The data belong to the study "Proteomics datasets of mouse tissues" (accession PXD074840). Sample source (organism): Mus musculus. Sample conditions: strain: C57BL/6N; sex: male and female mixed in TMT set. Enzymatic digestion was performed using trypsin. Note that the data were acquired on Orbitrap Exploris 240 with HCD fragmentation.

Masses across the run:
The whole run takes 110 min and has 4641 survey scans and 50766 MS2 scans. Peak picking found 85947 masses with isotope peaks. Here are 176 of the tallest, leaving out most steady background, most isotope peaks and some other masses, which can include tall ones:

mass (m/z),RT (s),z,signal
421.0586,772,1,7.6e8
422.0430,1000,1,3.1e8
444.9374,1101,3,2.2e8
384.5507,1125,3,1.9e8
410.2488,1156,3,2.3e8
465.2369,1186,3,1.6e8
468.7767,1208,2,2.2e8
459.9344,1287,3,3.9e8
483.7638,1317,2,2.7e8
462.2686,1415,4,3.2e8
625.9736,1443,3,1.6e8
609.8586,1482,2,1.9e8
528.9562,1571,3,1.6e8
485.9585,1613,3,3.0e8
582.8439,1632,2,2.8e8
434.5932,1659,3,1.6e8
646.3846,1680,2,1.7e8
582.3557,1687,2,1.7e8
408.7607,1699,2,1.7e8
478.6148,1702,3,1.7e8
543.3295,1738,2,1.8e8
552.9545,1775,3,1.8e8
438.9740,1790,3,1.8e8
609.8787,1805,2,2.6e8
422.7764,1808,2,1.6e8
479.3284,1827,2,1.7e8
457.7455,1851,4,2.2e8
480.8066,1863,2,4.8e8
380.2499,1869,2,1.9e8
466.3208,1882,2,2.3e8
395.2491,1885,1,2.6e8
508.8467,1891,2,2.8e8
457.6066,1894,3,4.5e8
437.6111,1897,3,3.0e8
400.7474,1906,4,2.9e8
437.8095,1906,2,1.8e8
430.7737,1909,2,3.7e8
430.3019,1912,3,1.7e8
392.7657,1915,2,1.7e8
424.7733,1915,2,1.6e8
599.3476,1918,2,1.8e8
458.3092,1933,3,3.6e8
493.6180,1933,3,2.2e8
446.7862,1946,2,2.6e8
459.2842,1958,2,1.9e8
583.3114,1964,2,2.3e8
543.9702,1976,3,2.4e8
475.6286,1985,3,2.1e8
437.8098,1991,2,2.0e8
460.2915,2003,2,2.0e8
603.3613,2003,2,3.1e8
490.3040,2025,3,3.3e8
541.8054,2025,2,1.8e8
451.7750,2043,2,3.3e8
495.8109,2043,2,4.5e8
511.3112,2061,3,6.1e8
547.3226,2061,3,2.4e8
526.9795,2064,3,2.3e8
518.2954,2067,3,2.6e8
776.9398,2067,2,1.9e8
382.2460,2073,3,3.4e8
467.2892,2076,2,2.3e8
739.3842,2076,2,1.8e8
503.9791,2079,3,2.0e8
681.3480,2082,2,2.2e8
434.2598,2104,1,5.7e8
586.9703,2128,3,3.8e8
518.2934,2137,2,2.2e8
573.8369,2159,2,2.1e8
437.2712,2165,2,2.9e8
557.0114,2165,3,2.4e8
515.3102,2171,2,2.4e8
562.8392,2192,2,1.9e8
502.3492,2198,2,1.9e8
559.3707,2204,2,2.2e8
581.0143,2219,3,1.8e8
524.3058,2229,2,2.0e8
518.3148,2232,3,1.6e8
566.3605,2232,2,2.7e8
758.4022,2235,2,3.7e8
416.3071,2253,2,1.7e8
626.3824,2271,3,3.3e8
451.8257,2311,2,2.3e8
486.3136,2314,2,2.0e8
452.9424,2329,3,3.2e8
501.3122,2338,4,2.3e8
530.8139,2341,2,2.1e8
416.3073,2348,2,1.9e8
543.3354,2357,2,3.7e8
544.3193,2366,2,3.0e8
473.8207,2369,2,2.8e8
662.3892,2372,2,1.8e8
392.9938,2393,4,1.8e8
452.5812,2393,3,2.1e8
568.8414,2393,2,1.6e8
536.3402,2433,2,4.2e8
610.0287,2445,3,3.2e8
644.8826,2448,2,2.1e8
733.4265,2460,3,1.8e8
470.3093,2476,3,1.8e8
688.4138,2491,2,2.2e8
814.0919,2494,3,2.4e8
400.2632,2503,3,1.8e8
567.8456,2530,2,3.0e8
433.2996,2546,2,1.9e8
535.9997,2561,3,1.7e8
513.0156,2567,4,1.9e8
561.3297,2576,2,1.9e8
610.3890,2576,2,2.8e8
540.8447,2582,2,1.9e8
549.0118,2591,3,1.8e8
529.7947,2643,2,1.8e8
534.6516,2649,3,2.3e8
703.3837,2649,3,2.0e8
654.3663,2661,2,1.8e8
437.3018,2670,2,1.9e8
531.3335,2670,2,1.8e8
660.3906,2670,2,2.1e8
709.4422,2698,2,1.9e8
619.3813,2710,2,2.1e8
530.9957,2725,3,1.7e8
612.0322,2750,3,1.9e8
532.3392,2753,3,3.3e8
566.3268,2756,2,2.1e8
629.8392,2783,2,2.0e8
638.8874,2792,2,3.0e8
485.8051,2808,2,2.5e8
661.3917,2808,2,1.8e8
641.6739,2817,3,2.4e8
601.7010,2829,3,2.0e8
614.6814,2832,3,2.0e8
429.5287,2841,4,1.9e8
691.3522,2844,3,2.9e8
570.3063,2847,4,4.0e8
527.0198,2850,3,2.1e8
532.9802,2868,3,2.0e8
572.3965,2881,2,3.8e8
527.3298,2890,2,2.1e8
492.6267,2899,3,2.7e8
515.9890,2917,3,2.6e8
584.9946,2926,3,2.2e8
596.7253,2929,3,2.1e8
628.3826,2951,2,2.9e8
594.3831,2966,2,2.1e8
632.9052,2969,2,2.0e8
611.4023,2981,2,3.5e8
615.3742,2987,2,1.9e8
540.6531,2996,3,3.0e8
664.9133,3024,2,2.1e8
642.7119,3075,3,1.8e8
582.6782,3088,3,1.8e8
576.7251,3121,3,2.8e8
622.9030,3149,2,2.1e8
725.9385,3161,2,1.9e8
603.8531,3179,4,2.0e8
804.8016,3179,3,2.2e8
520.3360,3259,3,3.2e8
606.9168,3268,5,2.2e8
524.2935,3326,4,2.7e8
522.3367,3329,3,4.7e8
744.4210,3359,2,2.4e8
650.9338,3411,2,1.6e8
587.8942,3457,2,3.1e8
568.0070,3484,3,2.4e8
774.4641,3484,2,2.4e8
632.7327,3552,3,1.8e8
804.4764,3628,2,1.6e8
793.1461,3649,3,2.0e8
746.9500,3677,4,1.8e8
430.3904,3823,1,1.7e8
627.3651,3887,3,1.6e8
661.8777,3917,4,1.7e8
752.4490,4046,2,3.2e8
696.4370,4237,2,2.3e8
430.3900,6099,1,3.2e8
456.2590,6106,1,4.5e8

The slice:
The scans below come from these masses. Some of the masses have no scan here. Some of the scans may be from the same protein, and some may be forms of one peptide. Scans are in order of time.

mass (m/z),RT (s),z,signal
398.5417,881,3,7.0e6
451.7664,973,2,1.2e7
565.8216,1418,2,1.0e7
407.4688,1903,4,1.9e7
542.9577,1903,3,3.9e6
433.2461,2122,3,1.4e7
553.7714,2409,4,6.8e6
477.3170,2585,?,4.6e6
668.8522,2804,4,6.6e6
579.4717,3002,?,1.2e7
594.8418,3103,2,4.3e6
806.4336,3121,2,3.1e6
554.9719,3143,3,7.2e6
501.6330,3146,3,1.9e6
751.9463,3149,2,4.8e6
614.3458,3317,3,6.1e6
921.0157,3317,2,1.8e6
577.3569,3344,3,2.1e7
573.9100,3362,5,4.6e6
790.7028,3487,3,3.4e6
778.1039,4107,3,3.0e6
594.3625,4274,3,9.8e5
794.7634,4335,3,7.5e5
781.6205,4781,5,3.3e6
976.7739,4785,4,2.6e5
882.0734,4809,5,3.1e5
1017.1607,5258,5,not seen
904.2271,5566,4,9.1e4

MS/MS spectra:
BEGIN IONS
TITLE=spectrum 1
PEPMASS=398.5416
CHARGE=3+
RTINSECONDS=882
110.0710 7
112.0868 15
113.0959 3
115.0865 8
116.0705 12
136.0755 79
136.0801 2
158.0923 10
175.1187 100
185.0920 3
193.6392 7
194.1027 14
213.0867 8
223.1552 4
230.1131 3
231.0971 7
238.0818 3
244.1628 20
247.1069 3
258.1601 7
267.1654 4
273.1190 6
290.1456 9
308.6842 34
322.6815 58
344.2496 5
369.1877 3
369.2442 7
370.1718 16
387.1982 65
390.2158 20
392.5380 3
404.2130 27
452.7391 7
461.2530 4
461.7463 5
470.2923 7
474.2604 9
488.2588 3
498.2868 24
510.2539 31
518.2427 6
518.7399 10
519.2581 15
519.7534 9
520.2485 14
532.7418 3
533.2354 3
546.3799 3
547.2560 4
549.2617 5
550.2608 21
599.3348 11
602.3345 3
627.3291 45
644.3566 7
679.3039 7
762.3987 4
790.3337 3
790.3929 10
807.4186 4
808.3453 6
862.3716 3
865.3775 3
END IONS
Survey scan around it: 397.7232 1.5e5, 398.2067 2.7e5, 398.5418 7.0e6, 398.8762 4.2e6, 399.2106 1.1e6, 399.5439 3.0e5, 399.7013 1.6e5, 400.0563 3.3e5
Candidate: [+229.1629]-REEYPDR
Estimated probability: 0.99
Protein: Tubulin beta-4B chain (Tubb4b, P68372) (or a close relative)
Marked peaks: 175.1187 [y1]; 136.0755 [imm. Y]; 387.1982 [y3]; 322.6815 [b3++]; 627.3291 [b3-NH3]; 510.2539 [b6++]; 404.2130 [b4++]; 498.2868 [b2-NH3]; 550.2608 [y4]; 370.1718 [y3-NH3]; 112.0868 [imm. R-NH3]; 194.1027 [y3++]; 158.0923 [y1-NH3]; 790.3929 [b4-NH3]; 290.1456 [y2]; 213.0867 [internal-PD]; 452.7391 [b5++]; 193.6392 [b1++]; 258.1601 [b2++]; 679.3039 [y5]; 644.3566 [b3]; 273.1190 [y2-NH3]; 808.3453 [y6]; 807.4186 [b4]; 790.3337 [y6-H2O]; 533.2354 [y4-NH3]; 185.0920 [internal-PD-CO]; 369.1877 [y3-H2O]; 392.5380 [parent-H2O+++]

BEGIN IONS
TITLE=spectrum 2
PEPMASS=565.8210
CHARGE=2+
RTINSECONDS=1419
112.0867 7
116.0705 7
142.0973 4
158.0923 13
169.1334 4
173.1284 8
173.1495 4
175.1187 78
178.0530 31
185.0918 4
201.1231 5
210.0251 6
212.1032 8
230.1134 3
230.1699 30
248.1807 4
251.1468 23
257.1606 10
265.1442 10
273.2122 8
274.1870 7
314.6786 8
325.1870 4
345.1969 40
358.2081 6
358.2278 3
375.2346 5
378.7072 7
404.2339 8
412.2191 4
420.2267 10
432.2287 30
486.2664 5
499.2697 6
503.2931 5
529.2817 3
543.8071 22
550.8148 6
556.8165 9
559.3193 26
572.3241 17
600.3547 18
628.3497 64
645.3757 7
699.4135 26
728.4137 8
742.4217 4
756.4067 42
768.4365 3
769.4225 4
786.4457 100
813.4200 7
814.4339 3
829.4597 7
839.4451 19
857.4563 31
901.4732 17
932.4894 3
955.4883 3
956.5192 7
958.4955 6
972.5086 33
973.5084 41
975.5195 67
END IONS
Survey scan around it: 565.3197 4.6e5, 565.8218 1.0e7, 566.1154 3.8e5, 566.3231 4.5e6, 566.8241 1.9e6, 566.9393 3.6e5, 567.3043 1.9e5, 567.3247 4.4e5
Candidate: [+229.1629]-DSPVQTVR
Estimated probability: 0.99
Protein: Alanine--glyoxylate aminotransferase 2, mitochondrial (Agxt2, Q3UEG6)
Marked peaks: 786.4457 [y7]; 175.1187 [y1]; 628.3497 [b4]; 756.4067 [b5]; 345.1969 [b1]; 857.4563 [b6]; 230.1699 [whole tag]; 432.2287 [b2]; 699.4135 [y6]; 839.4451 [b6-H2O]; 600.3547 [a4]; 158.0923 [y1-NH3]; 257.1606 [y2-NH3]; 556.8165 [parent-H2O++]; 404.2339 [a2]; 173.1284 [internal-TV-CO]; 728.4137 [a5]; 212.1032 [internal-QT-H2O]; 274.1870 [y2]; 956.5192 [b7]; 112.0867 [imm. R-NH3]; 829.4597 [a6]; 358.2081 [y3-NH3]; 503.2931 [y4]; 375.2346 [y3]; 201.1231 [internal-TV]; 486.2664 [y4-NH3]; 325.1870 [internal-PVQ]; 769.4225 [y7-NH3]; 185.0918 [internal-SP]; 412.2191 [internal-SPVQ]; 529.2817 [b3]; 230.1134 [internal-QT]; 768.4365 [y7-H2O]

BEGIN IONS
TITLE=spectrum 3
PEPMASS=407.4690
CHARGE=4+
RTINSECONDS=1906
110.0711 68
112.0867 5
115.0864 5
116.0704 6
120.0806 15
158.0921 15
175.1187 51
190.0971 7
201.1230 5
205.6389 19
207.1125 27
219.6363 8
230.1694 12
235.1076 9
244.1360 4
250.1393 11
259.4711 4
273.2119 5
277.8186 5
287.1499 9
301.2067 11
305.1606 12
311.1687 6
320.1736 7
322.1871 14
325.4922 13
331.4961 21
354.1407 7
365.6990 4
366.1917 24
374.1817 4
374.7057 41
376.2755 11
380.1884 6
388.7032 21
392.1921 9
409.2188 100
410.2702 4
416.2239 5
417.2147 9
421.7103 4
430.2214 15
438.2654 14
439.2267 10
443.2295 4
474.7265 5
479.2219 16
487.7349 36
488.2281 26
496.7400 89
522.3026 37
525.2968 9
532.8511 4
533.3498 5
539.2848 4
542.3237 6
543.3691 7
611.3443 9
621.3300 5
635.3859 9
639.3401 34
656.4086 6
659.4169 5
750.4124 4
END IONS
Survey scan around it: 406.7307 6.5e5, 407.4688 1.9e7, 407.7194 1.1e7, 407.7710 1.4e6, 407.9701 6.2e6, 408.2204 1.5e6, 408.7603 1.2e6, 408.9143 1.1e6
Candidate: [+229.1629]-AHSNHTDIISFR
Estimated probability: 0.99
Protein: Alanine--glyoxylate aminotransferase 2, mitochondrial (Agxt2, Q3UEG6)
Marked peaks: 409.2188 [y3]; 496.7400 [b7++]; 110.0711 [imm. H]; 175.1187 [y1]; 522.3026 [y4]; 487.7349 [b7-H2O++]; 639.3401 [b4]; 207.1125 [internal-SF-CO]; 488.2281 [b7-NH3++]; 331.4961 [b7+++]; 388.7032 [b5++]; 120.0806 [imm. F]; 158.0921 [y1-NH3]; 430.2214 [b6-H2O++]; 322.1871 [y2]; 438.2654 [b2]; 230.1694 [whole tag]; 305.1606 [y2-NH3]; 301.2067 [b1]; 439.2267 [b6++]; 525.2968 [b3]; 235.1076 [internal-SF]; 392.1921 [y3-NH3]; 635.3859 [y5]; 611.3443 [a4]; 219.6363 [b2++]; 320.1736 [b4++]; 354.1407 [internal-HTD]; 380.1884 [b5-NH3++]; 311.1687 [b4-H2O++]; 621.3300 [b4-H2O]; 201.1230 [internal-IS]; 273.2119 [a1]; 112.0867 [imm. R-NH3]; 750.4124 [y6]; 259.4711 [b5+++]; 410.2702 [a2]

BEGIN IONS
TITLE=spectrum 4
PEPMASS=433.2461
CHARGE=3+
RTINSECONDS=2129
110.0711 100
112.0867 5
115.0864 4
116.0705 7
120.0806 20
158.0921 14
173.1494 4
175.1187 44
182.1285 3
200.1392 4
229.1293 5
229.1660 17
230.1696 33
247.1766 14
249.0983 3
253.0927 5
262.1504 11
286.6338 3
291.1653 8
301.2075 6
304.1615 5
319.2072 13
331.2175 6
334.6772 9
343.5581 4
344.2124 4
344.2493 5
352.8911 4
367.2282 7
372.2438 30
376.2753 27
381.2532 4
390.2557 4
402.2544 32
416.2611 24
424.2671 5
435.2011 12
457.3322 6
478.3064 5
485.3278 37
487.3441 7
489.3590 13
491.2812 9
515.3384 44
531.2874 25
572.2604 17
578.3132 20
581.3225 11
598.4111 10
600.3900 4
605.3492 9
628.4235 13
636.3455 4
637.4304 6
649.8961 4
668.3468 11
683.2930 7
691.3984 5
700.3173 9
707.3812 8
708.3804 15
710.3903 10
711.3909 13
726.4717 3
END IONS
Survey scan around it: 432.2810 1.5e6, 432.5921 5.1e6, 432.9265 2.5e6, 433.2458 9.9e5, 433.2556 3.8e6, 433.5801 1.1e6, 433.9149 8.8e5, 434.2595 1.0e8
Candidate: [+229.1629]-AALIQHMER
Estimated probability: 0.99
Protein: Alanine--glyoxylate aminotransferase 2, mitochondrial (Agxt2, Q3UEG6)
Marked peaks: 110.0711 [imm. H]; 175.1187 [y1]; 485.3278 [b3]; 230.1696 [whole tag]; 372.2438 [b2]; 572.2604 [y4]; 158.0921 [y1-NH3]; 435.2011 [y3]; 598.4111 [b4]; 700.3173 [y5]; 683.2930 [y5-NH3]; 457.3322 [a3]; 301.2075 [b1]; 344.2493 [a2]; 304.1615 [y2]; 112.0867 [imm. R-NH3]; 286.6338 [y4++]; 726.4717 [b5]
Looks chimeric with: [+229.1629]-TALIHDGLAR [z=3] - 402.2544 [b2]; 416.2611 [y4]; 515.3384 [b3]; 531.2874 [y5]; 628.4235 [b4]; 668.3468 [y6]

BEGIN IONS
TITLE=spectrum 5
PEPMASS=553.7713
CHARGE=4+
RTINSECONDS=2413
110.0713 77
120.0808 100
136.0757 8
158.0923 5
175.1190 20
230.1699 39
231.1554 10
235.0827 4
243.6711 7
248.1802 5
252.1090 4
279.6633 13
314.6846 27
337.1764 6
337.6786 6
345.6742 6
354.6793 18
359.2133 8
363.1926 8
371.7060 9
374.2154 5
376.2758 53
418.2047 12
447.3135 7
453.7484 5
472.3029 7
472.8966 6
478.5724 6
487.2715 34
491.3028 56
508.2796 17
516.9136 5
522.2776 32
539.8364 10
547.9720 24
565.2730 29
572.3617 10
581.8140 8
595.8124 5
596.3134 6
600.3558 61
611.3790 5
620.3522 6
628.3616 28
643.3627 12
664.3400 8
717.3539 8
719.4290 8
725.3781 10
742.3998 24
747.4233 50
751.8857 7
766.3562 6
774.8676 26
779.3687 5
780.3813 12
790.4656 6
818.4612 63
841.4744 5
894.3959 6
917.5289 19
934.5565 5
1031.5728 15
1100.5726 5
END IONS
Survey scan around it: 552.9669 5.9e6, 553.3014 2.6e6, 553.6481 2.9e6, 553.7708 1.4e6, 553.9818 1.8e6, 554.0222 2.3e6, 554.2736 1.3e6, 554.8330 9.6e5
Candidate: [+229.1629]-EVYREHFQDDVFNER
Estimated probability: 0.99
Protein: Nicotinamide phosphoribosyltransferase (Nampt, Q99KQ4)
Marked peaks: 120.0808 [imm. F]; 110.0713 [imm. H]; 230.1699 [whole tag]; 522.2776 [b6++]; 565.2730 [y4]; 774.8676 [b10++]; 175.1190 [y1]; 418.2047 [y3]; 664.3400 [y5]; 717.3539 [b9++]; 359.2133 [b1]; 136.0757 [imm. Y]; 478.5724 [b9+++]; 894.3959 [y7]; 766.3562 [b10-NH3++]; 596.3134 [b7++ 13C]; 595.8124 [b7++]; 453.7484 [b5++]; 516.9136 [b10+++]; 779.3687 [y6]; 158.0923 [y1-NH3]

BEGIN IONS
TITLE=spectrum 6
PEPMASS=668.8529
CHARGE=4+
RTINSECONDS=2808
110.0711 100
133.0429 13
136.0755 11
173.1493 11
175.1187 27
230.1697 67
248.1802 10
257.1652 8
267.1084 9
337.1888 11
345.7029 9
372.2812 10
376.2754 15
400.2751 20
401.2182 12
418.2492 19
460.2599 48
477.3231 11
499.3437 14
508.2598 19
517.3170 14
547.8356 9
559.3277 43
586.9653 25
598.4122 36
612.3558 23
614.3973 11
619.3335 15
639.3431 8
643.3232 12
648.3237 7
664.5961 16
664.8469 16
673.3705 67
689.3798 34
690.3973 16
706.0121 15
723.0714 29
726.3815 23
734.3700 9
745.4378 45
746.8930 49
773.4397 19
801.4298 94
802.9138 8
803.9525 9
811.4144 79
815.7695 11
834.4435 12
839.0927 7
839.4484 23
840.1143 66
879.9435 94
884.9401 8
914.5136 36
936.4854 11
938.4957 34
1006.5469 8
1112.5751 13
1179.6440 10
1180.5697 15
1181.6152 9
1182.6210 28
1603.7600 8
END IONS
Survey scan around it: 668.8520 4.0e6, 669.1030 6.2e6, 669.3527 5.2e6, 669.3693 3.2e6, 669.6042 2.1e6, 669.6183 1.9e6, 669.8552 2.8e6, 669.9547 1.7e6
Candidate: [+229.1629]-TEVNQIHEDC[+57.0215]K[+229.1629]DMGLLVGR
Estimated probability: 0.99
Protein: Alanine--glyoxylate aminotransferase 2, mitochondrial (Agxt2, Q3UEG6)
Marked peaks: 110.0711 [imm. H]; 879.9435 [y13++]; 801.4298 [b5]; 811.4144 [y12++]; 230.1697 [whole tag]; 673.3705 [b4]; 746.8930 [y11++]; 460.2599 [b2]; 745.4378 [y7]; 559.3277 [b3]; 914.5136 [b6]; 689.3798 [y10++]; 175.1187 [y1]; 586.9653 [y13+++]; 773.4397 [a5]; 664.8469 [parent-NH3++++ 13C]; 664.5961 [parent-NH3++++]; 706.0121 [b14+++]; 133.0429 [imm. C(cam)]; 643.3232 [b12+++]; 936.4854 [y14++]; 614.3973 [y6]; 267.1084 [internal-HE]; 648.3237 [b9++]

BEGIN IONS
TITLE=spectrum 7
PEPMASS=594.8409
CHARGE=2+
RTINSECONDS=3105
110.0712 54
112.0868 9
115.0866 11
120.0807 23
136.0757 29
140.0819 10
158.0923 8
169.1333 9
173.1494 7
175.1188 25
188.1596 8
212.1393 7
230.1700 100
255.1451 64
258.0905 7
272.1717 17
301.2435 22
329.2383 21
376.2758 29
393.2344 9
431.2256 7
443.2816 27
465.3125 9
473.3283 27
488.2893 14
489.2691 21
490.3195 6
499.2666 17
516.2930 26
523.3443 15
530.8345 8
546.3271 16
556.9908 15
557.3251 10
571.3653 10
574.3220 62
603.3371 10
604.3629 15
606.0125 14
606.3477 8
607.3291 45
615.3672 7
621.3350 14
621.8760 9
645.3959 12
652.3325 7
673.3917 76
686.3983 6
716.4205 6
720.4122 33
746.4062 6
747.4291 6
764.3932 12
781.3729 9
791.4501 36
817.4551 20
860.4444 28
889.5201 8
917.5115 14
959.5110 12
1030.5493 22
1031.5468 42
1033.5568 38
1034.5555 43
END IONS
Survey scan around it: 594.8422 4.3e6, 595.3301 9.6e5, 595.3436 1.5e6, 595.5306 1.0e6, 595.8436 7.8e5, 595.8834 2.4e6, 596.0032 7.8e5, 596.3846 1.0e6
Candidate: [+229.1629]-VNMVPFPR
Estimated probability: 0.99
Protein: Tubulin beta-4B chain (Tubb4b, P68372) (or a close relative)
Marked peaks: 230.1700 [whole tag]; 673.3917 [b4]; 255.1451 [y2-NH3]; 574.3220 [b3]; 860.4444 [y7]; 443.2816 [b2]; 516.2930 [y4]; 175.1188 [y1]; 120.0807 [imm. F]; 301.2435 [a1]; 329.2383 [b1]; 272.1717 [y2]; 499.2666 [y4-NH3]; 546.3271 [a3]; 917.5115 [b6]; 645.3959 [a4]; 112.0868 [imm. R-NH3]; 158.0923 [y1-NH3]; 889.5201 [a6]; 615.3672 [y5]; 746.4062 [y6]

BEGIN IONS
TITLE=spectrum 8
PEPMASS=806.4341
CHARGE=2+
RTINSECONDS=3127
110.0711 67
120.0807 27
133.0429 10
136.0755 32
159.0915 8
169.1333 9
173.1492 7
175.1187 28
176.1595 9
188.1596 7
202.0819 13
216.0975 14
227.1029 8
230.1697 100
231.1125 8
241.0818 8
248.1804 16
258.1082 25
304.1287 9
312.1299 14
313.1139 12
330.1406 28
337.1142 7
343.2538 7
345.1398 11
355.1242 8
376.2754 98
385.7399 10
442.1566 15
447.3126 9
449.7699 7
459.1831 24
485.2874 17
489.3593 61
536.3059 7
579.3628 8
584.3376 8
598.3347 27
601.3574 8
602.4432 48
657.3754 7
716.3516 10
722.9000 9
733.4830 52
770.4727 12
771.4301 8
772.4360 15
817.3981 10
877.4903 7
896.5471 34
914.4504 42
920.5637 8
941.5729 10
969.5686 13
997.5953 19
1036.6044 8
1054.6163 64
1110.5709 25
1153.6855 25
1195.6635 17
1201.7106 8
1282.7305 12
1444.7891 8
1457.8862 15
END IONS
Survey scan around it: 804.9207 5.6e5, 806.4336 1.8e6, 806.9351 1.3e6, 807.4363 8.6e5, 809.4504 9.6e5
Candidate: NSQEVGTYMLLK[+229.1629]
Estimated probability: 0.99
Protein: Alanine--glyoxylate aminotransferase 2, mitochondrial (Agxt2, Q3UEG6)
Marked peaks: 230.1697 [whole tag]; 376.2754 [y1]; 1054.6163 [y7]; 489.3593 [y2]; 733.4830 [y4]; 602.4432 [y3]; 896.5471 [y5]; 136.0755 [imm. Y]; 330.1406 [b3]; 258.1082 [internal-QE]; 1153.6855 [y8]; 459.1831 [b4]; 997.5953 [y6]; 442.1566 [b4-NH3]; 216.0975 [internal-SQ]; 312.1299 [b3-H2O]; 202.0819 [b2]; 313.1139 [b3-NH3]; 1282.7305 [y9]; 345.1398 [internal-SQE]; 1036.6044 [y7-H2O]

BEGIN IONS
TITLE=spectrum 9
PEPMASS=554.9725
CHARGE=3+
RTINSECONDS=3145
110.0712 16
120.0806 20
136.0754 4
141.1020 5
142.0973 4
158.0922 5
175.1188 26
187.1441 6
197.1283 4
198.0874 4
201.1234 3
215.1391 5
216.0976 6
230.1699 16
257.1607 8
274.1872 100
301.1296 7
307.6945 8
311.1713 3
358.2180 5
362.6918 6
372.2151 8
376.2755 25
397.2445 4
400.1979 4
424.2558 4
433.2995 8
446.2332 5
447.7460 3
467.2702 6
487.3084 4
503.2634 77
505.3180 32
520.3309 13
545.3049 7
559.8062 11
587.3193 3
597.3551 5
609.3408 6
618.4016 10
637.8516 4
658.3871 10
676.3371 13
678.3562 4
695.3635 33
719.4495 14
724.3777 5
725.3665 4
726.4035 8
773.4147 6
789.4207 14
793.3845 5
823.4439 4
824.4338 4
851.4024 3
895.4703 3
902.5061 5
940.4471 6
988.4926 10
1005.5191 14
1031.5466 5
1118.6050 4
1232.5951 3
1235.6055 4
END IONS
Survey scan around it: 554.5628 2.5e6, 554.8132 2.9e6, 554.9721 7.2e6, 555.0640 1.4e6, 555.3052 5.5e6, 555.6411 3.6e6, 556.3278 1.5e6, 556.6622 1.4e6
Candidate: [+229.1629]-LRDEFDIVGDVR
Estimated probability: 0.99
Protein: Alanine--glyoxylate aminotransferase 2, mitochondrial (Agxt2, Q3UEG6)
Marked peaks: 274.1872 [y2]; 503.2634 [b6++]; 695.3635 [b10++]; 175.1188 [y1]; 120.0806 [imm. F]; 230.1699 [whole tag]; 1005.5191 [b6]; 559.8062 [b7++]; 658.3871 [y6]; 988.4926 [b6-NH3]; 307.6945 [b3++]; 372.2151 [b4++]; 726.4035 [b4-NH3]; 257.1607 [y2-NH3]; 545.3049 [y5]; 773.4147 [y7]; 609.3408 [b8++]; 158.0922 [y1-NH3]; 597.3551 [b3-NH3]; 446.2332 [y4]; 1118.6050 [b7]; 637.8516 [b9++]

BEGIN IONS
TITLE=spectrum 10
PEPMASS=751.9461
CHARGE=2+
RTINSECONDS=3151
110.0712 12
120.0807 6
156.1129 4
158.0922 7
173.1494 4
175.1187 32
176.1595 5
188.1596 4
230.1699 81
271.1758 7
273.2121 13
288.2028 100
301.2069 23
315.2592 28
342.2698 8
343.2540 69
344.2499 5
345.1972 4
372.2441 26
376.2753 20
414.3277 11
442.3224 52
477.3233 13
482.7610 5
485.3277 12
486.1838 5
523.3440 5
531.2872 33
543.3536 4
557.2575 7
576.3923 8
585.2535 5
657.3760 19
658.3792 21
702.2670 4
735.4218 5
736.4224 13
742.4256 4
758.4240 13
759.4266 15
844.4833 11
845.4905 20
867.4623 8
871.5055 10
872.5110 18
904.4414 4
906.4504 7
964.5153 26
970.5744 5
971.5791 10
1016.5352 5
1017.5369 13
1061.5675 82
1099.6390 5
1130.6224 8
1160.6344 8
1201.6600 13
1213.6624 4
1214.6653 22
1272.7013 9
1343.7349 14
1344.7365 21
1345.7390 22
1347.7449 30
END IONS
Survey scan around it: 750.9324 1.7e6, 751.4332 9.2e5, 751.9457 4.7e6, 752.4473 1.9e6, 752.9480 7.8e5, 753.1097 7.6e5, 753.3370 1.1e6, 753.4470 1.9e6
Candidate: [+229.1629]-IVPPMC[+57.0215]VTK[+229.1629]
Estimated probability: 0.99
Protein: Alanine--glyoxylate aminotransferase 2, mitochondrial (Agxt2, Q3UEG6)
Marked peaks: 1061.5675 [y7]; 230.1699 [whole tag]; 343.2540 [b1]; 442.3224 [b2]; 531.2872 [y7++]; 315.2592 [a1]; 964.5153 [y6]; 376.2753 [y1]; 477.3233 [y2]; 736.4224 [y4]; 414.3277 [a2]; 576.3923 [y3]; 1160.6344 [y8]; 867.4623 [y5]; 482.7610 [y6++]; 486.1838 [internal-PPMC[+57.0215]]; 585.2535 [internal-PPMC[+57.0215]V]
Looks chimeric with: [+229.1629]-AAIGDTLVQDIR [z=2] - 175.1187 [y1]; 288.2028 [y2]; 372.2441 [b2]; 485.3277 [b3]; 657.3760 [b5]; 758.4240 [b6]; 844.4833 [y7]; 871.5055 [b7]; 970.5744 [b8]; 1016.5352 [y9]; 1213.6624 [b10]

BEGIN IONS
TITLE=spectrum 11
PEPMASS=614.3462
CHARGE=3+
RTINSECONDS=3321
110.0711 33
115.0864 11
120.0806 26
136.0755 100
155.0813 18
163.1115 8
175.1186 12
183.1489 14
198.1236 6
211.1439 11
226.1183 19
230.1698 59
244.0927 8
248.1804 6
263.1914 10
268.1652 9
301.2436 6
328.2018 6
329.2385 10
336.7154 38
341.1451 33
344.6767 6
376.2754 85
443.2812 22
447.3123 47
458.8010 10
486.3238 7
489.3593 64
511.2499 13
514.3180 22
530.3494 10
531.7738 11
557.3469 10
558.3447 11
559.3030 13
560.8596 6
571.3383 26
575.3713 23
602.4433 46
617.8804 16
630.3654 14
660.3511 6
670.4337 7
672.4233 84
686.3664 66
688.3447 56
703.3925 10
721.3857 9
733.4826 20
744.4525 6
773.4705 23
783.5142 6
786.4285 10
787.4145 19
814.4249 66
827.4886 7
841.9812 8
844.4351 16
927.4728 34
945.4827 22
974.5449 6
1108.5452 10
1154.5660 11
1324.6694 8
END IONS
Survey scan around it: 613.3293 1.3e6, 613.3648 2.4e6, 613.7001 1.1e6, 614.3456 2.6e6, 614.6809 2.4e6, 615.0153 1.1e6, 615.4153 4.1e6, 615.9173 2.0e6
Against scan 8, the neutral mass is about 229.16 Da heavier. Shared peaks include scan 8's y1, y2, y3 and y4. Moved by the same mass: that scan's b3 to 559.3030, b4 to 688.3447.
Candidate: [+229.1629]-NSQEVGTYMLLK[+229.1629]
Estimated probability: 0.99
Protein: Alanine--glyoxylate aminotransferase 2, mitochondrial (Agxt2, Q3UEG6)
Marked peaks: 136.0755 [imm. Y]; 376.2754 [y1]; 489.3593 [y2]; 230.1698 [whole tag]; 688.3447 [b4]; 602.4433 [y3]; 927.4728 [b7-H2O]; 945.4827 [b7]; 733.4826 [y4]; 787.4145 [b5]; 844.4351 [b6]; 559.3030 [b3]; 1108.5452 [b8]; 660.3511 [a4]

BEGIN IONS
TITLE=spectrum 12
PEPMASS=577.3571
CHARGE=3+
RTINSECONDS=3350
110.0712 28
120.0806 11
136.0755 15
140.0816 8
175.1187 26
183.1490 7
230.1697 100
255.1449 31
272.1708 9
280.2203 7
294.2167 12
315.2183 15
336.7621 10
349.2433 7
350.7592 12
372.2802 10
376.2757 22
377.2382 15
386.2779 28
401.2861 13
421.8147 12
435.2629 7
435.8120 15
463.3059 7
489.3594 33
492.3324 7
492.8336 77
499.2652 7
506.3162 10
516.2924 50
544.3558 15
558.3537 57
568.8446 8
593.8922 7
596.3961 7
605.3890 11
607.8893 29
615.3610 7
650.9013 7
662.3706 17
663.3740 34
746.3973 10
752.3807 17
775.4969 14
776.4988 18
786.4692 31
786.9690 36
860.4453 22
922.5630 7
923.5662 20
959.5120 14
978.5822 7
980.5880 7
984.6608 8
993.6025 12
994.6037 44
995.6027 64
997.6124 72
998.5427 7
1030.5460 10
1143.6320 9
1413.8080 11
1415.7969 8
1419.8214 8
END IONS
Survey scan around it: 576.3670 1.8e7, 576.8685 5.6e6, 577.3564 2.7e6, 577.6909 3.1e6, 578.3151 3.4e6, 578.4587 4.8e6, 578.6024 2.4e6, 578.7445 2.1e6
Relative to scan 7, this peptide measures about 541.38 Da heavier. The peaks in common include scan 7's y1, y2, y4, y5, y6 and y7. Moved by the same mass: scan 7's b2 to 984.6608 (b5 here).
Candidate: [+229.1629]-K[+229.1629]LAVNMVPFPR
Estimated probability: 0.99
Protein: Tubulin beta-4B chain (Tubb4b, P68372) (or a close relative)
Marked peaks: 230.1697 [whole tag]; 492.8336 [b5++]; 558.3537 [b6++]; 516.2924 [y4]; 255.1449 [y2-NH3]; 607.8893 [b7++]; 386.2779 [b3++]; 175.1187 [y1]; 860.4453 [y7]; 435.8120 [b4++]; 959.5120 [y8]; 350.7592 [b2++]; 294.2167 [b1++]; 120.0806 [imm. F]; 746.3973 [y6]; 1030.5460 [y9]; 272.1708 [y2]; 1143.6320 [y10]; 984.6608 [b5]; 615.3610 [y5]; 499.2652 [y4-NH3]

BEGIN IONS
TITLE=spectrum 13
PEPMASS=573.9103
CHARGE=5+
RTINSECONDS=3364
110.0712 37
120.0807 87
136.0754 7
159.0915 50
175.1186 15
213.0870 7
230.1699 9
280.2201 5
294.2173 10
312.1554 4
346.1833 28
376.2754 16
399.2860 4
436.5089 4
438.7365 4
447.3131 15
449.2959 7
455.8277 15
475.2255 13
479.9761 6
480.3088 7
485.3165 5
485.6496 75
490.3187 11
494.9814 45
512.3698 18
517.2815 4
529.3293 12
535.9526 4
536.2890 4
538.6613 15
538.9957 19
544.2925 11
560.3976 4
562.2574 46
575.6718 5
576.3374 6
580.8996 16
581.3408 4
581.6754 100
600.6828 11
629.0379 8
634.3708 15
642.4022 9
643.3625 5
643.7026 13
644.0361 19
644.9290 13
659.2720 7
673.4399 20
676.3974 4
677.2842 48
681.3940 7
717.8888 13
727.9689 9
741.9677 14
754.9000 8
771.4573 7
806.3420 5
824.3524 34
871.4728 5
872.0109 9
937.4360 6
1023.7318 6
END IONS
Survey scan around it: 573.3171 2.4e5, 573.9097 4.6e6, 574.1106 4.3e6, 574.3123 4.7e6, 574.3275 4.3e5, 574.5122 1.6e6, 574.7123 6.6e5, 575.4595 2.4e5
Candidate: [+229.1629]-K[+229.1629]PLLLHQGHMEWLFDSEGNR
Estimated probability: 0.99
Protein: Alanine--glyoxylate aminotransferase 2, mitochondrial (Agxt2, Q3UEG6)
Marked peaks: 581.6754 [b11+++]; 120.0807 [imm. F]; 159.0915 [imm. W]; 677.2842 [y6]; 562.2574 [y5]; 494.9814 [b9+++]; 110.0712 [imm. H]; 824.3524 [y7]; 346.1833 [y3]; 673.4399 [b8++]; 644.0361 [b12+++ 13C]; 538.9957 [b10+++ 13C]; 512.3698 [b5++]; 580.8996 [b6++]; 447.3131 [b4-NH3++]; 538.6613 [b10+++]; 455.8277 [b4++]; 175.1186 [y1]; 741.9677 [b9++]; 643.7026 [b12+++]; 475.2255 [y4]; 644.9290 [b7++]; 294.2173 [b1++]; 872.0109 [b11++]; 230.1699 [whole tag]; 449.2959 [b8+++]; 681.3940 [b13+++]; 659.2720 [y6-H2O]; 937.4360 [y8]; 1023.7318 [b5]; 806.3420 [y7-H2O]; 399.2860 [b3++]

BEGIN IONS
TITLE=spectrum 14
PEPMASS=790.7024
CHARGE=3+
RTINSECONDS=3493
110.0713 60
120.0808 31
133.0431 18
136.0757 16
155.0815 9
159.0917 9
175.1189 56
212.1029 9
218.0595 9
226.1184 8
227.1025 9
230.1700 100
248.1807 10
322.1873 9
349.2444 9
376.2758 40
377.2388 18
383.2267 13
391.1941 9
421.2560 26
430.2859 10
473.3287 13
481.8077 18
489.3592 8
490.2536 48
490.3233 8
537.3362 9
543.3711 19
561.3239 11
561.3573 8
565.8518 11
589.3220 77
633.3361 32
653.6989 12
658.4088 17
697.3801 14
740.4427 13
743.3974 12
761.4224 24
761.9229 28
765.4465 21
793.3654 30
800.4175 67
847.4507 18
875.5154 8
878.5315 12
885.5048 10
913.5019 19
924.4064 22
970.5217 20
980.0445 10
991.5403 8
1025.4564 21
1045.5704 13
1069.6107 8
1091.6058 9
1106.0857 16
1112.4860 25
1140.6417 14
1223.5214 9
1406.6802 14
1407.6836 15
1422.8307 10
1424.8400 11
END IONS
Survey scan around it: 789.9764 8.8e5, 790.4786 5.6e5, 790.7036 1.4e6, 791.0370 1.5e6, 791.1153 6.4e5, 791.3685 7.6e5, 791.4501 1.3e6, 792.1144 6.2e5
Candidate: [+229.1629]-MEVPGGIGC[+57.0215]QSTMC[+57.0215]PDVFR
Estimated probability: 0.99
Protein: Alanine--glyoxylate aminotransferase 2, mitochondrial (Agxt2, Q3UEG6)
Marked peaks: 230.1700 [whole tag]; 589.3220 [b3]; 800.4175 [b6]; 175.1189 [y1]; 490.2536 [b2]; 633.3361 [y5]; 120.0808 [imm. F]; 793.3654 [y6]; 421.2560 [y3]; 1112.4860 [y9]; 924.4064 [y7]; 1025.4564 [y8]; 970.5217 [b8]; 913.5019 [b7]; 133.0431 [imm. C(cam)]; 743.3974 [b5]; 561.3239 [a3]; 885.5048 [a7]; 218.0595 [internal-GC[+57.0215]]; 155.0815 [internal-PG]; 1223.5214 [y10-NH3]; 322.1873 [y2]; 212.1029 [internal-PGG]
Looks chimeric with: [+229.1629]-GIHVEIPGAQAESLGPLQVAR [z=3] - 537.3362 [b3]; 740.4427 [y7]; 765.4465 [b5]; 878.5315 [b6]; 1140.6417 [y11]

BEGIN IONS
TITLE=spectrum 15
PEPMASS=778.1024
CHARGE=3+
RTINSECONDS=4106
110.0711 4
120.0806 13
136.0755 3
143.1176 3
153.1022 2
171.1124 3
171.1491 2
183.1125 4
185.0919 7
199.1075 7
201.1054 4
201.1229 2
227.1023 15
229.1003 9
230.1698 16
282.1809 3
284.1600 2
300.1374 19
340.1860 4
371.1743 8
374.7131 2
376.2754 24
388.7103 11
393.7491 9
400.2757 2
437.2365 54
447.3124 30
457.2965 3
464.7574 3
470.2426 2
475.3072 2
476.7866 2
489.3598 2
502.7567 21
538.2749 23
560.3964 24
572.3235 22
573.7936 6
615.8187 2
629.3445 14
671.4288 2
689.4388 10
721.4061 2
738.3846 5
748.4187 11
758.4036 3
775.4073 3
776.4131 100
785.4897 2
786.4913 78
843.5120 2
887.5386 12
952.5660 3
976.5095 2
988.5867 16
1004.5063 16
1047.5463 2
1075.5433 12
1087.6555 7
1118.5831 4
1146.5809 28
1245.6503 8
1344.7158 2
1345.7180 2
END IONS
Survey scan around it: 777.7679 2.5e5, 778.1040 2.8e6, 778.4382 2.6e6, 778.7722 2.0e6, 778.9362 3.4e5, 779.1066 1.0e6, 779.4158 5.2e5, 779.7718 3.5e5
Candidate: [+229.1629]-GIGN[+0.9840]GFPMAAVVTTPEIAK[+229.1629]
Estimated probability: 0.99
Protein: Alanine--glyoxylate aminotransferase 2, mitochondrial (Agxt2, Q3UEG6)
Marked peaks: 776.4131 [b6]; 786.4913 [y5]; 447.3124 [y2]; 1146.5809 [b10]; 560.3964 [y3]; 376.2754 [y1]; 572.3235 [b4]; 300.1374 [internal-PMA]; 230.1698 [whole tag]; 1004.5063 [b8]; 988.5867 [y7]; 227.1023 [internal-PE]; 629.3445 [b5]; 120.0806 [imm. F]; 1075.5433 [b9]; 887.5386 [y6]; 748.4187 [a6]; 689.4388 [y4]; 393.7491 [y5++]; 229.1003 [internal-PM]; 371.1743 [internal-PMAA]; 1245.6503 [b11]; 199.1075 [internal-TP]; 1087.6555 [y8]; 201.1054 [internal-PM-CO]; 183.1125 [internal-VT-H2O]; 340.1860 [internal-PEI]; 1118.5831 [a10]; 143.1176 [internal-IG-CO]; 457.2965 [b3]; 171.1124 [internal-IG]; 758.4036 [b6-H2O]; 201.1229 [internal-VT]; 1345.7180 [b12 13C]; 976.5095 [a8]; 1344.7158 [b12]; 400.2757 [b2]; 1047.5463 [a9]; 671.4288 [y4-H2O]; 470.2426 [internal-PMAAV]

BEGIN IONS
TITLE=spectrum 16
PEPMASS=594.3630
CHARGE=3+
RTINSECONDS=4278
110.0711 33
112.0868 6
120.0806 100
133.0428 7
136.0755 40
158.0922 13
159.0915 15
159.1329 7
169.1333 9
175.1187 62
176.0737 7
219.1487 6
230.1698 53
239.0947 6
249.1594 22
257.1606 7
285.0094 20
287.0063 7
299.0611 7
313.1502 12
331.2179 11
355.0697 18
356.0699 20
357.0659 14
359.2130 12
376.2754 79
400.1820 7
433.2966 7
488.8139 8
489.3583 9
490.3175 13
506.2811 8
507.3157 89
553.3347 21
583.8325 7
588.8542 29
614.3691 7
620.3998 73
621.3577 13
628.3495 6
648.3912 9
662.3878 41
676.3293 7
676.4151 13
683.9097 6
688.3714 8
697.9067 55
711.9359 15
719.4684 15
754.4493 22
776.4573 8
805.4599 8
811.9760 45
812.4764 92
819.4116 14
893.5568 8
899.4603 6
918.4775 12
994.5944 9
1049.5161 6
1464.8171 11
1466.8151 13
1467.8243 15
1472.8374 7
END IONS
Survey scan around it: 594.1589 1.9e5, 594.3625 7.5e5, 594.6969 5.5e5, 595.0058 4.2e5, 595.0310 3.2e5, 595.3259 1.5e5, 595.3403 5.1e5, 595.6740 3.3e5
Candidate: [+229.1629]-EFLK[+229.1629]EAFALVR
Estimated probability: 0.99
Protein: Alanine--glyoxylate aminotransferase 2, mitochondrial (Agxt2, Q3UEG6)
Marked peaks: 120.0806 [imm. F]; 175.1187 [y1]; 697.9067 [b8++]; 230.1698 [whole tag]; 662.3878 [b7++]; 588.8542 [b6++]; 754.4493 [b9++]; 553.3347 [b5++]; 711.9359 [y10++]; 158.0922 [y1-NH3]; 676.4151 [y6]; 359.2130 [b1]; 331.2179 [a1]; 488.8139 [b4++]; 805.4599 [y7]; 506.2811 [b2]; 257.1606 [y2-NH3]; 112.0868 [imm. R-NH3]

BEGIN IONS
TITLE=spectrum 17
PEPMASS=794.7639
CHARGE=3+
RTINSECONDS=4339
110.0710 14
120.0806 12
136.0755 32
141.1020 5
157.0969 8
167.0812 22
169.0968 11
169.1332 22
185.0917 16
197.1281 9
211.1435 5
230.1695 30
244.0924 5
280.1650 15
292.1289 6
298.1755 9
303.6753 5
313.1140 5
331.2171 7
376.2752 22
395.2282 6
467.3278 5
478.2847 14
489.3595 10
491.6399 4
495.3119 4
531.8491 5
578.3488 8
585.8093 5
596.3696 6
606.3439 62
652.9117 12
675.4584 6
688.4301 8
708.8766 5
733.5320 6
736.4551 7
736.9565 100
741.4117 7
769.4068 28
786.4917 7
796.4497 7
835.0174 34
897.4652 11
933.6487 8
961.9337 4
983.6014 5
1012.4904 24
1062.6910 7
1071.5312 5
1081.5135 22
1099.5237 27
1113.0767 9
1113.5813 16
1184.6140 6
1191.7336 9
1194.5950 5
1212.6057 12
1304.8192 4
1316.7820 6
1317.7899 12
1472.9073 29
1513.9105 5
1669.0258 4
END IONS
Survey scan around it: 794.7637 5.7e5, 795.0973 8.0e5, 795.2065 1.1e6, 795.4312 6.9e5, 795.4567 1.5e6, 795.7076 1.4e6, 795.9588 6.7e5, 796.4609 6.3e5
Candidate: [+229.1629]-ELNARPMEVFMC[+57.0215]SVLK[+229.1629]
Estimated probability: 0.90
Protein: a variant or close relative of Small COPII coat GTPase SAR1B (Sar1b, Q9CQC9)
Marked peaks: 230.1695 [whole tag]; 376.2752 [y1]; 120.0806 [imm. F]; 489.3595 [y2]; 796.4497 [b5-NH3]; 331.2171 [a1]; 675.4584 [y4]; 585.8093 [b8++]; 708.8766 [b10++]
Looks chimeric with: [+229.1629]-TFQYQDSLPSLPVPALEESLK[+229.1629]K[+229.1629] [z=4] - 478.2847 [b2]; 606.3439 [b3]; 733.5320 [y2]; 769.4068 [b4]; 897.4652 [b5]; 933.6487 [y4]; 1012.4904 [b6]; 1062.6910 [y5]; 1099.5237 [b7]; 1191.7336 [y6]; 1212.6057 [b8]; 1304.8192 [y7]; 1472.9073 [y9]; 1669.0258 [y11]

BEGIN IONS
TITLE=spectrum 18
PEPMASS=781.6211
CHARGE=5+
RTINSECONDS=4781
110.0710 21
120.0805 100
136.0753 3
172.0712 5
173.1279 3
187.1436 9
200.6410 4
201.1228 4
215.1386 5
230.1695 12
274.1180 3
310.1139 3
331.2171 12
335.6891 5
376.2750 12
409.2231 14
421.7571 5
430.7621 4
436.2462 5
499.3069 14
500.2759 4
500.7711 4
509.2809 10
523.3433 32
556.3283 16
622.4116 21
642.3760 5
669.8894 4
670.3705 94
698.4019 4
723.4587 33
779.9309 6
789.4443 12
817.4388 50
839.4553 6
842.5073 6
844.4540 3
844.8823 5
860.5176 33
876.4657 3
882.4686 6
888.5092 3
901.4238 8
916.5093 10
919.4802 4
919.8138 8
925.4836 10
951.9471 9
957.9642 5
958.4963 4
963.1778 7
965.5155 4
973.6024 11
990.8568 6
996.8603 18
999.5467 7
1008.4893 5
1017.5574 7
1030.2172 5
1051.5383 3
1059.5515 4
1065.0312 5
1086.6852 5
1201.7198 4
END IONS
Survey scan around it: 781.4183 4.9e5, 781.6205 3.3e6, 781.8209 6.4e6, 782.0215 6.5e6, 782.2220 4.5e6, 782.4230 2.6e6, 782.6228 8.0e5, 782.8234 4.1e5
Candidate: [+229.1629]-TPAGNFVTLEEGK[+229.1629]GDLEEYGHDLLHTVFK[+229.1629]
Estimated probability: 0.99
Protein: Nicotinamide phosphoribosyltransferase (Nampt, Q99KQ4)
Marked peaks: 120.0805 [imm. F]; 670.3705 [b5]; 817.4388 [b6]; 723.4587 [y4]; 860.5176 [y5]; 523.3433 [y2]; 110.0710 [imm. H]; 622.4116 [y3]; 996.8603 [y22+++]; 556.3283 [b4]; 499.3069 [b3]; 376.2750 [y1]; 789.4443 [a6]; 230.1695 [whole tag]; 331.2171 [b1]; 973.6024 [y6]; 916.5093 [b7]; 925.4836 [y20+++]; 187.1436 [internal-TL-CO]; 999.5467 [b8-H2O]; 1017.5574 [b8]; 963.1778 [y21+++]; 839.4553 [y18+++]; 882.4686 [y19+++]; 842.5073 [y5-H2O]; 779.9309 [y11++]; 1086.6852 [y7]; 215.1386 [internal-TL]; 642.3760 [a5]; 172.0712 [internal-GN]; 421.7571 [y5-H2O++]; 698.4019 [y10++]; 430.7621 [y5++]; 1201.7198 [y8]; 201.1228 [internal-VT]; 669.8894 [y9++]; 965.5155 [y14++]; 1051.5383 [y16++]; 136.0753 [imm. Y]; 844.4540 [y12++]; 173.1279 [internal-VT-CO]; 310.1139 [internal-GHD]; 888.5092 [a7]

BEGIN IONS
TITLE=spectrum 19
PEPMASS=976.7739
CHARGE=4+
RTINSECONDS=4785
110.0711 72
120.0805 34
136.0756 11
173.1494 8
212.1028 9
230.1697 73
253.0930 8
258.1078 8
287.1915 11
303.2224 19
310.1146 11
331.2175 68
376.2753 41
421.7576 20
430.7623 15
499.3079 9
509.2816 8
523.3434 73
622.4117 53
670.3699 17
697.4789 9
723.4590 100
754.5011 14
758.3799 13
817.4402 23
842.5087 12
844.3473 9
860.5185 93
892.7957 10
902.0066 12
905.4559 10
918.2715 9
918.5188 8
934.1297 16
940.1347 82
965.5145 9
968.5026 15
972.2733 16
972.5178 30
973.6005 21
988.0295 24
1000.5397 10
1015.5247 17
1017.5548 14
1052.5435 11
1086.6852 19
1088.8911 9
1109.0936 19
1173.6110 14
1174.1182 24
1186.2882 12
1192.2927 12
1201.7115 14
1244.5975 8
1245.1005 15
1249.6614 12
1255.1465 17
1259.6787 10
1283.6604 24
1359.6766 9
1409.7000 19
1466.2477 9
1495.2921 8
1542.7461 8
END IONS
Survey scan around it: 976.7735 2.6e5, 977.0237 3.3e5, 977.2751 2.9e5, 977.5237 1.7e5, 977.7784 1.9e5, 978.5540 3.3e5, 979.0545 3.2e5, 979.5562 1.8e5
The same neutral mass as scan 18, in a different charge state and at about the same time. The peaks in common include scan 18's y3, y4, y5, y5++, y6, y7, y8 and y14++.
Candidate: [+229.1629]-TPAGNFVTLEEGK[+229.1629]GDLEEYGHDLLHTVFK[+229.1629]
Estimated probability: 0.99
Protein: Nicotinamide phosphoribosyltransferase (Nampt, Q99KQ4)
Marked peaks: 723.4590 [y4]; 860.5185 [y5]; 940.1347 [b22+++]; 230.1697 [whole tag]; 523.3434 [y2]; 110.0711 [imm. H]; 331.2175 [b1]; 622.4117 [y3]; 376.2753 [y1]; 120.0805 [imm. F]; 972.5178 [parent-NH3++++]; 1283.6604 [b20++]; 988.0295 [b15++]; 1174.1182 [b18++ 13C]; 817.4402 [b6]; 973.6005 [y6]; 421.7576 [y5-H2O++]; 1109.0936 [b17++]; 303.2224 [a1]; 1409.7000 [b22++]; 1086.6852 [y7]; 1255.1465 [b19++]; 670.3699 [b5]; 1015.5247 [b24+++]; 972.2733 [parent-H2O++++]; 430.7623 [y5++]; 1017.5548 [b8]; 1201.7115 [y8]; 1173.6110 [b18++]; 902.0066 [b13++]; 842.5087 [y5-H2O]; 310.1146 [internal-GHD]; 136.0756 [imm. Y]; 1259.6787 [b10]; 1466.2477 [b23++]; 965.5145 [y14++]; 499.3079 [b3]; 253.0930 [internal-HD]

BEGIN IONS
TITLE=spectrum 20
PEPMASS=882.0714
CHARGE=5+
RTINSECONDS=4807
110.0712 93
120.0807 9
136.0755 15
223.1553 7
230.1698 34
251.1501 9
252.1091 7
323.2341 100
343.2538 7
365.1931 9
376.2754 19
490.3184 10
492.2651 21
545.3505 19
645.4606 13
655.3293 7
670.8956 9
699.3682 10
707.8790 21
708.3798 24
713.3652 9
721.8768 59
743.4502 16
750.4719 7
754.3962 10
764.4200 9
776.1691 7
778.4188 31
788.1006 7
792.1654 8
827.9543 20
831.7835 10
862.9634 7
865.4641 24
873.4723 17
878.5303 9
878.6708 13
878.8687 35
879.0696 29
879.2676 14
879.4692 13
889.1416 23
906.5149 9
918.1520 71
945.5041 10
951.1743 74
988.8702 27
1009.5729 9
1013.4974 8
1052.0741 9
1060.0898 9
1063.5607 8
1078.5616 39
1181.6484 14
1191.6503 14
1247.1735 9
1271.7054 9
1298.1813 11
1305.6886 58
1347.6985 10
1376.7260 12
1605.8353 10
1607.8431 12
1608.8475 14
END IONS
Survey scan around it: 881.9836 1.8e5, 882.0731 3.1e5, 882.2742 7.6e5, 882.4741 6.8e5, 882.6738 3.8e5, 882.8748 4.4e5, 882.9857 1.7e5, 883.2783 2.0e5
Candidate: [+229.1629]-LTTPTYGDLNHLVSATMSGVTTC[+57.0215]LRFPGQLNADLRK[+229.1629]
Estimated probability: 0.99
Protein: Tubulin beta-4B chain (Tubb4b, P68372) (or a close relative)
Marked peaks: 323.2341 [y3++]; 110.0712 [imm. H]; 951.1743 [y24+++]; 918.1520 [y23+++]; 721.8768 [b11++]; 1305.6886 [b10]; 1078.5616 [b8]; 878.8687 [parent-NH3^5 13C]; 230.1698 [whole tag]; 778.4188 [b12++]; 879.0696 [parent-NH3^5 13C2]; 988.8702 [y25+++]; 865.4641 [y21+++]; 889.1416 [y22+++]; 827.9543 [b13++]; 376.2754 [y1]; 545.3505 [b3]; 743.4502 [b5]; 136.0755 [imm. Y]; 1181.6484 [y19++]; 879.2676 [parent-NH3^5 13C3]; 1191.6503 [b9]; 645.4606 [y3]; 878.6708 [parent-NH3^5]; 1376.7260 [y23++]; 831.7835 [y20+++]; 120.0807 [imm. F]; 1060.0898 [y16++]; 251.1501 [internal-HL]; 670.8956 [y10++]; 713.3652 [b11-NH3++]; 365.1931 [internal-LNH]; 906.5149 [b6]; 1247.1735 [y20++]; 343.2538 [b1]; 862.9634 [b14-NH3++]; 788.1006 [y19+++]; 223.1553 [internal-HL-CO]; 252.1091 [internal-NH]

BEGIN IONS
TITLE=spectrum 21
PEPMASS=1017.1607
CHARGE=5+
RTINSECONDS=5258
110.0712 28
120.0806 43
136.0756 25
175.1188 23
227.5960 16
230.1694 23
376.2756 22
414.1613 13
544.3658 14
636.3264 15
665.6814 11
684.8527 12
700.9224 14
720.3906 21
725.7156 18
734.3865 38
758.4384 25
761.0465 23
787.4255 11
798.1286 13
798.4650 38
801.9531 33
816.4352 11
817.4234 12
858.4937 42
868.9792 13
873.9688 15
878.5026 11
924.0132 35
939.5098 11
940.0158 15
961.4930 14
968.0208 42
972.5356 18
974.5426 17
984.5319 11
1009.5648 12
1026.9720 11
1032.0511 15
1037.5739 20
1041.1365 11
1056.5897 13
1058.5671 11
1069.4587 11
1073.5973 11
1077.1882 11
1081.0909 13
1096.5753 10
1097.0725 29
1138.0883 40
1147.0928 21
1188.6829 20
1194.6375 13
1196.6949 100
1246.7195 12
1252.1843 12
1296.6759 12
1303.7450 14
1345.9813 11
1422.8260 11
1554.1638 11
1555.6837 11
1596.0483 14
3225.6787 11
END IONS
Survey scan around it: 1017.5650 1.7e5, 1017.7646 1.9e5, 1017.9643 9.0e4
Candidate: [+229.1629]-LLESK[+229.1629]EELDSLMTDETIANVPILILGNK[+229.1629]IDRPEAISEER
Estimated probability: 0.90
Protein: Small COPII coat GTPase SAR1B (Sar1b, Q9CQC9)
Marked peaks: 1196.6949 [y19++]; 858.4937 [b11++]; 1138.0883 [b16-H2O++]; 924.0132 [b12++]; 801.9531 [b10++]; 758.4384 [b9++]; 230.1694 [whole tag]; 175.1188 [y1]; 1147.0928 [b16++]; 974.5426 [b13++]; 1032.0511 [b14++]; 700.9224 [b8++]; 1194.6375 [b17-H2O++]; 798.1286 [y19+++]; 1096.5753 [b15++]

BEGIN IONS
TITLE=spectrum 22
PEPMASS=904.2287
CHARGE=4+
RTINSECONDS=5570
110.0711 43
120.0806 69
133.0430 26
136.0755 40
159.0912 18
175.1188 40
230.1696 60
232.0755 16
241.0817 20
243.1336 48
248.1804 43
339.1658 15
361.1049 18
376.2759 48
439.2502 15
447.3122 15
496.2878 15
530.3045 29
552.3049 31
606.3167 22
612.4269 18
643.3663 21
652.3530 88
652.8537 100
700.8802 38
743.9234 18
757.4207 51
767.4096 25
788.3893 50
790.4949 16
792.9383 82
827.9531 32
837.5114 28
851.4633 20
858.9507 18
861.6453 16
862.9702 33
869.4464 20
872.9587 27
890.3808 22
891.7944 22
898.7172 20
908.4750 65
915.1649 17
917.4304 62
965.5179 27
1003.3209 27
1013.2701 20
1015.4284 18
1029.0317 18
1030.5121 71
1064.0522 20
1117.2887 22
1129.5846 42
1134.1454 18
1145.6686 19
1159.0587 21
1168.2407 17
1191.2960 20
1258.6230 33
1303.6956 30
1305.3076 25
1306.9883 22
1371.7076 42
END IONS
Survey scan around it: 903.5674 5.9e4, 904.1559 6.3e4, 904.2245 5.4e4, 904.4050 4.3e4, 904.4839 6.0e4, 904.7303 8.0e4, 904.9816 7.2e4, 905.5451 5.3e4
Candidate: [+229.1629]-LLHFSTFGGNPLAC[+57.0215]AIGSAVLEVIEEENLQR
Estimated probability: 0.90
Protein: Alanine--glyoxylate aminotransferase 2, mitochondrial (Agxt2, Q3UEG6)
Marked peaks: 652.8537 [b10++ 13C]; 652.3530 [b10++]; 792.9383 [b13++]; 1030.5121 [y8]; 120.0806 [imm. F]; 908.4750 [b15++]; 917.4304 [y7]; 230.1696 [whole tag]; 757.4207 [b12++]; 788.3893 [y6]; 243.1336 [internal-LE]; 110.0711 [imm. H]; 1371.7076 [y11]; 1129.5846 [y9]; 175.1188 [y1]; 700.8802 [b11++]; 1258.6230 [y10]; 1303.6956 [b10]; 530.3045 [y4]; 872.9587 [b14++]; 133.0430 [imm. C(cam)]; 1064.0522 [b19-NH3++]; 232.0755 [internal-AC[+57.0215]]

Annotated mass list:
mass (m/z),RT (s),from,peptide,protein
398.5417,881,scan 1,[+229.1629]-REEYPDR,Tubb4b (or a close relative)
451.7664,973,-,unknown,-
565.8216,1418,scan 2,[+229.1629]-DSPVQTVR,Agxt2
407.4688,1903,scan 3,[+229.1629]-AHSNHTDIISFR,Agxt2
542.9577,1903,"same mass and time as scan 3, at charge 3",[+229.1629]-AHSNHTDIISFR,Agxt2
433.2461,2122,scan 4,[+229.1629]-AALIQHMER,Agxt2
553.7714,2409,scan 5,[+229.1629]-EVYREHFQDDVFNER,Nampt
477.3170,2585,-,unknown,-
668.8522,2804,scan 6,[+229.1629]-TEVNQIHEDC[+57.0215]K[+229.1629]DMGLLVGR,Agxt2
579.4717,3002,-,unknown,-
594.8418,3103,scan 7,[+229.1629]-VNMVPFPR,Tubb4b (or a close relative)
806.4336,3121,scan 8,NSQEVGTYMLLK[+229.1629],Agxt2
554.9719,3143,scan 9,[+229.1629]-LRDEFDIVGDVR,Agxt2
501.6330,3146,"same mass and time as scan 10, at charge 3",[+229.1629]-IVPPMC[+57.0215]VTK[+229.1629],Agxt2
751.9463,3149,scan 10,[+229.1629]-IVPPMC[+57.0215]VTK[+229.1629],Agxt2
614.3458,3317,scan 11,[+229.1629]-NSQEVGTYMLLK[+229.1629],Agxt2
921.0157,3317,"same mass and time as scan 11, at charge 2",[+229.1629]-NSQEVGTYMLLK[+229.1629],Agxt2
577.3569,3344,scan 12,[+229.1629]-K[+229.1629]LAVNMVPFPR,Tubb4b (or a close relative)
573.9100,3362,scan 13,[+229.1629]-K[+229.1629]PLLLHQGHMEWLFDSEGNR,Agxt2
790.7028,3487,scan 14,[+229.1629]-MEVPGGIGC[+57.0215]QSTMC[+57.0215]PDVFR,Agxt2
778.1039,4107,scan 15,[+229.1629]-GIGN[+0.9840]GFPMAAVVTTPEIAK[+229.1629],Agxt2
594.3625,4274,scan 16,[+229.1629]-EFLK[+229.1629]EAFALVR,Agxt2
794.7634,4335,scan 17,[+229.1629]-ELNARPMEVFMC[+57.0215]SVLK[+229.1629],a variant or close relative of Sar1b
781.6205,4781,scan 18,[+229.1629]-TPAGNFVTLEEGK[+229.1629]GDLEEYGHDLLHTVFK[+229.1629],Nampt
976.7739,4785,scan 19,[+229.1629]-TPAGNFVTLEEGK[+229.1629]GDLEEYGHDLLHTVFK[+229.1629],Nampt
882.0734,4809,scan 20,[+229.1629]-LTTPTYGDLNHLVSATMSGVTTC[+57.0215]LRFPGQLNADLRK[+229.1629],Tubb4b (or a close relative)
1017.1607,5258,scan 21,[+229.1629]-LLESK[+229.1629]EELDSLMTDETIANVPILILGNK[+229.1629]IDRPEAISEER,Sar1b
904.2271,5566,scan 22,[+229.1629]-LLHFSTFGGNPLAC[+57.0215]AIGSAVLEVIEEENLQR,Agxt2

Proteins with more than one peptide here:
- Scans 1, 7, 12 and 20: 4 peptides of Tubulin beta-4B chain (Tubb4b, P68372). These scans cover residues 156-162 and 217-262 of its 445 residues. Each could also come from a close relative.
- Scans 2, 3, 4, 6, 8, 9, 10, 11, 13, 14, 15, 16 and 22: 12 peptides of Alanine--glyoxylate aminotransferase 2, mitochondrial (Agxt2, Q3UEG6). These scans cover residues 83-102, 182-193, 214-232, 242-249, 300-310, 350-368, 374-416, 420-431, 454-472, 482-490 and 502-510 of its 513 residues.
- Scans 5, 18 and 19: 2 peptides of Nicotinamide phosphoribosyltransferase (Nampt, Q99KQ4). These scans cover residues 85-99 and 435-463 of its 491 residues.
- Scans 17 and 21: 2 peptides of Small COPII coat GTPase SAR1B (Sar1b, Q9CQC9) or of its close relatives.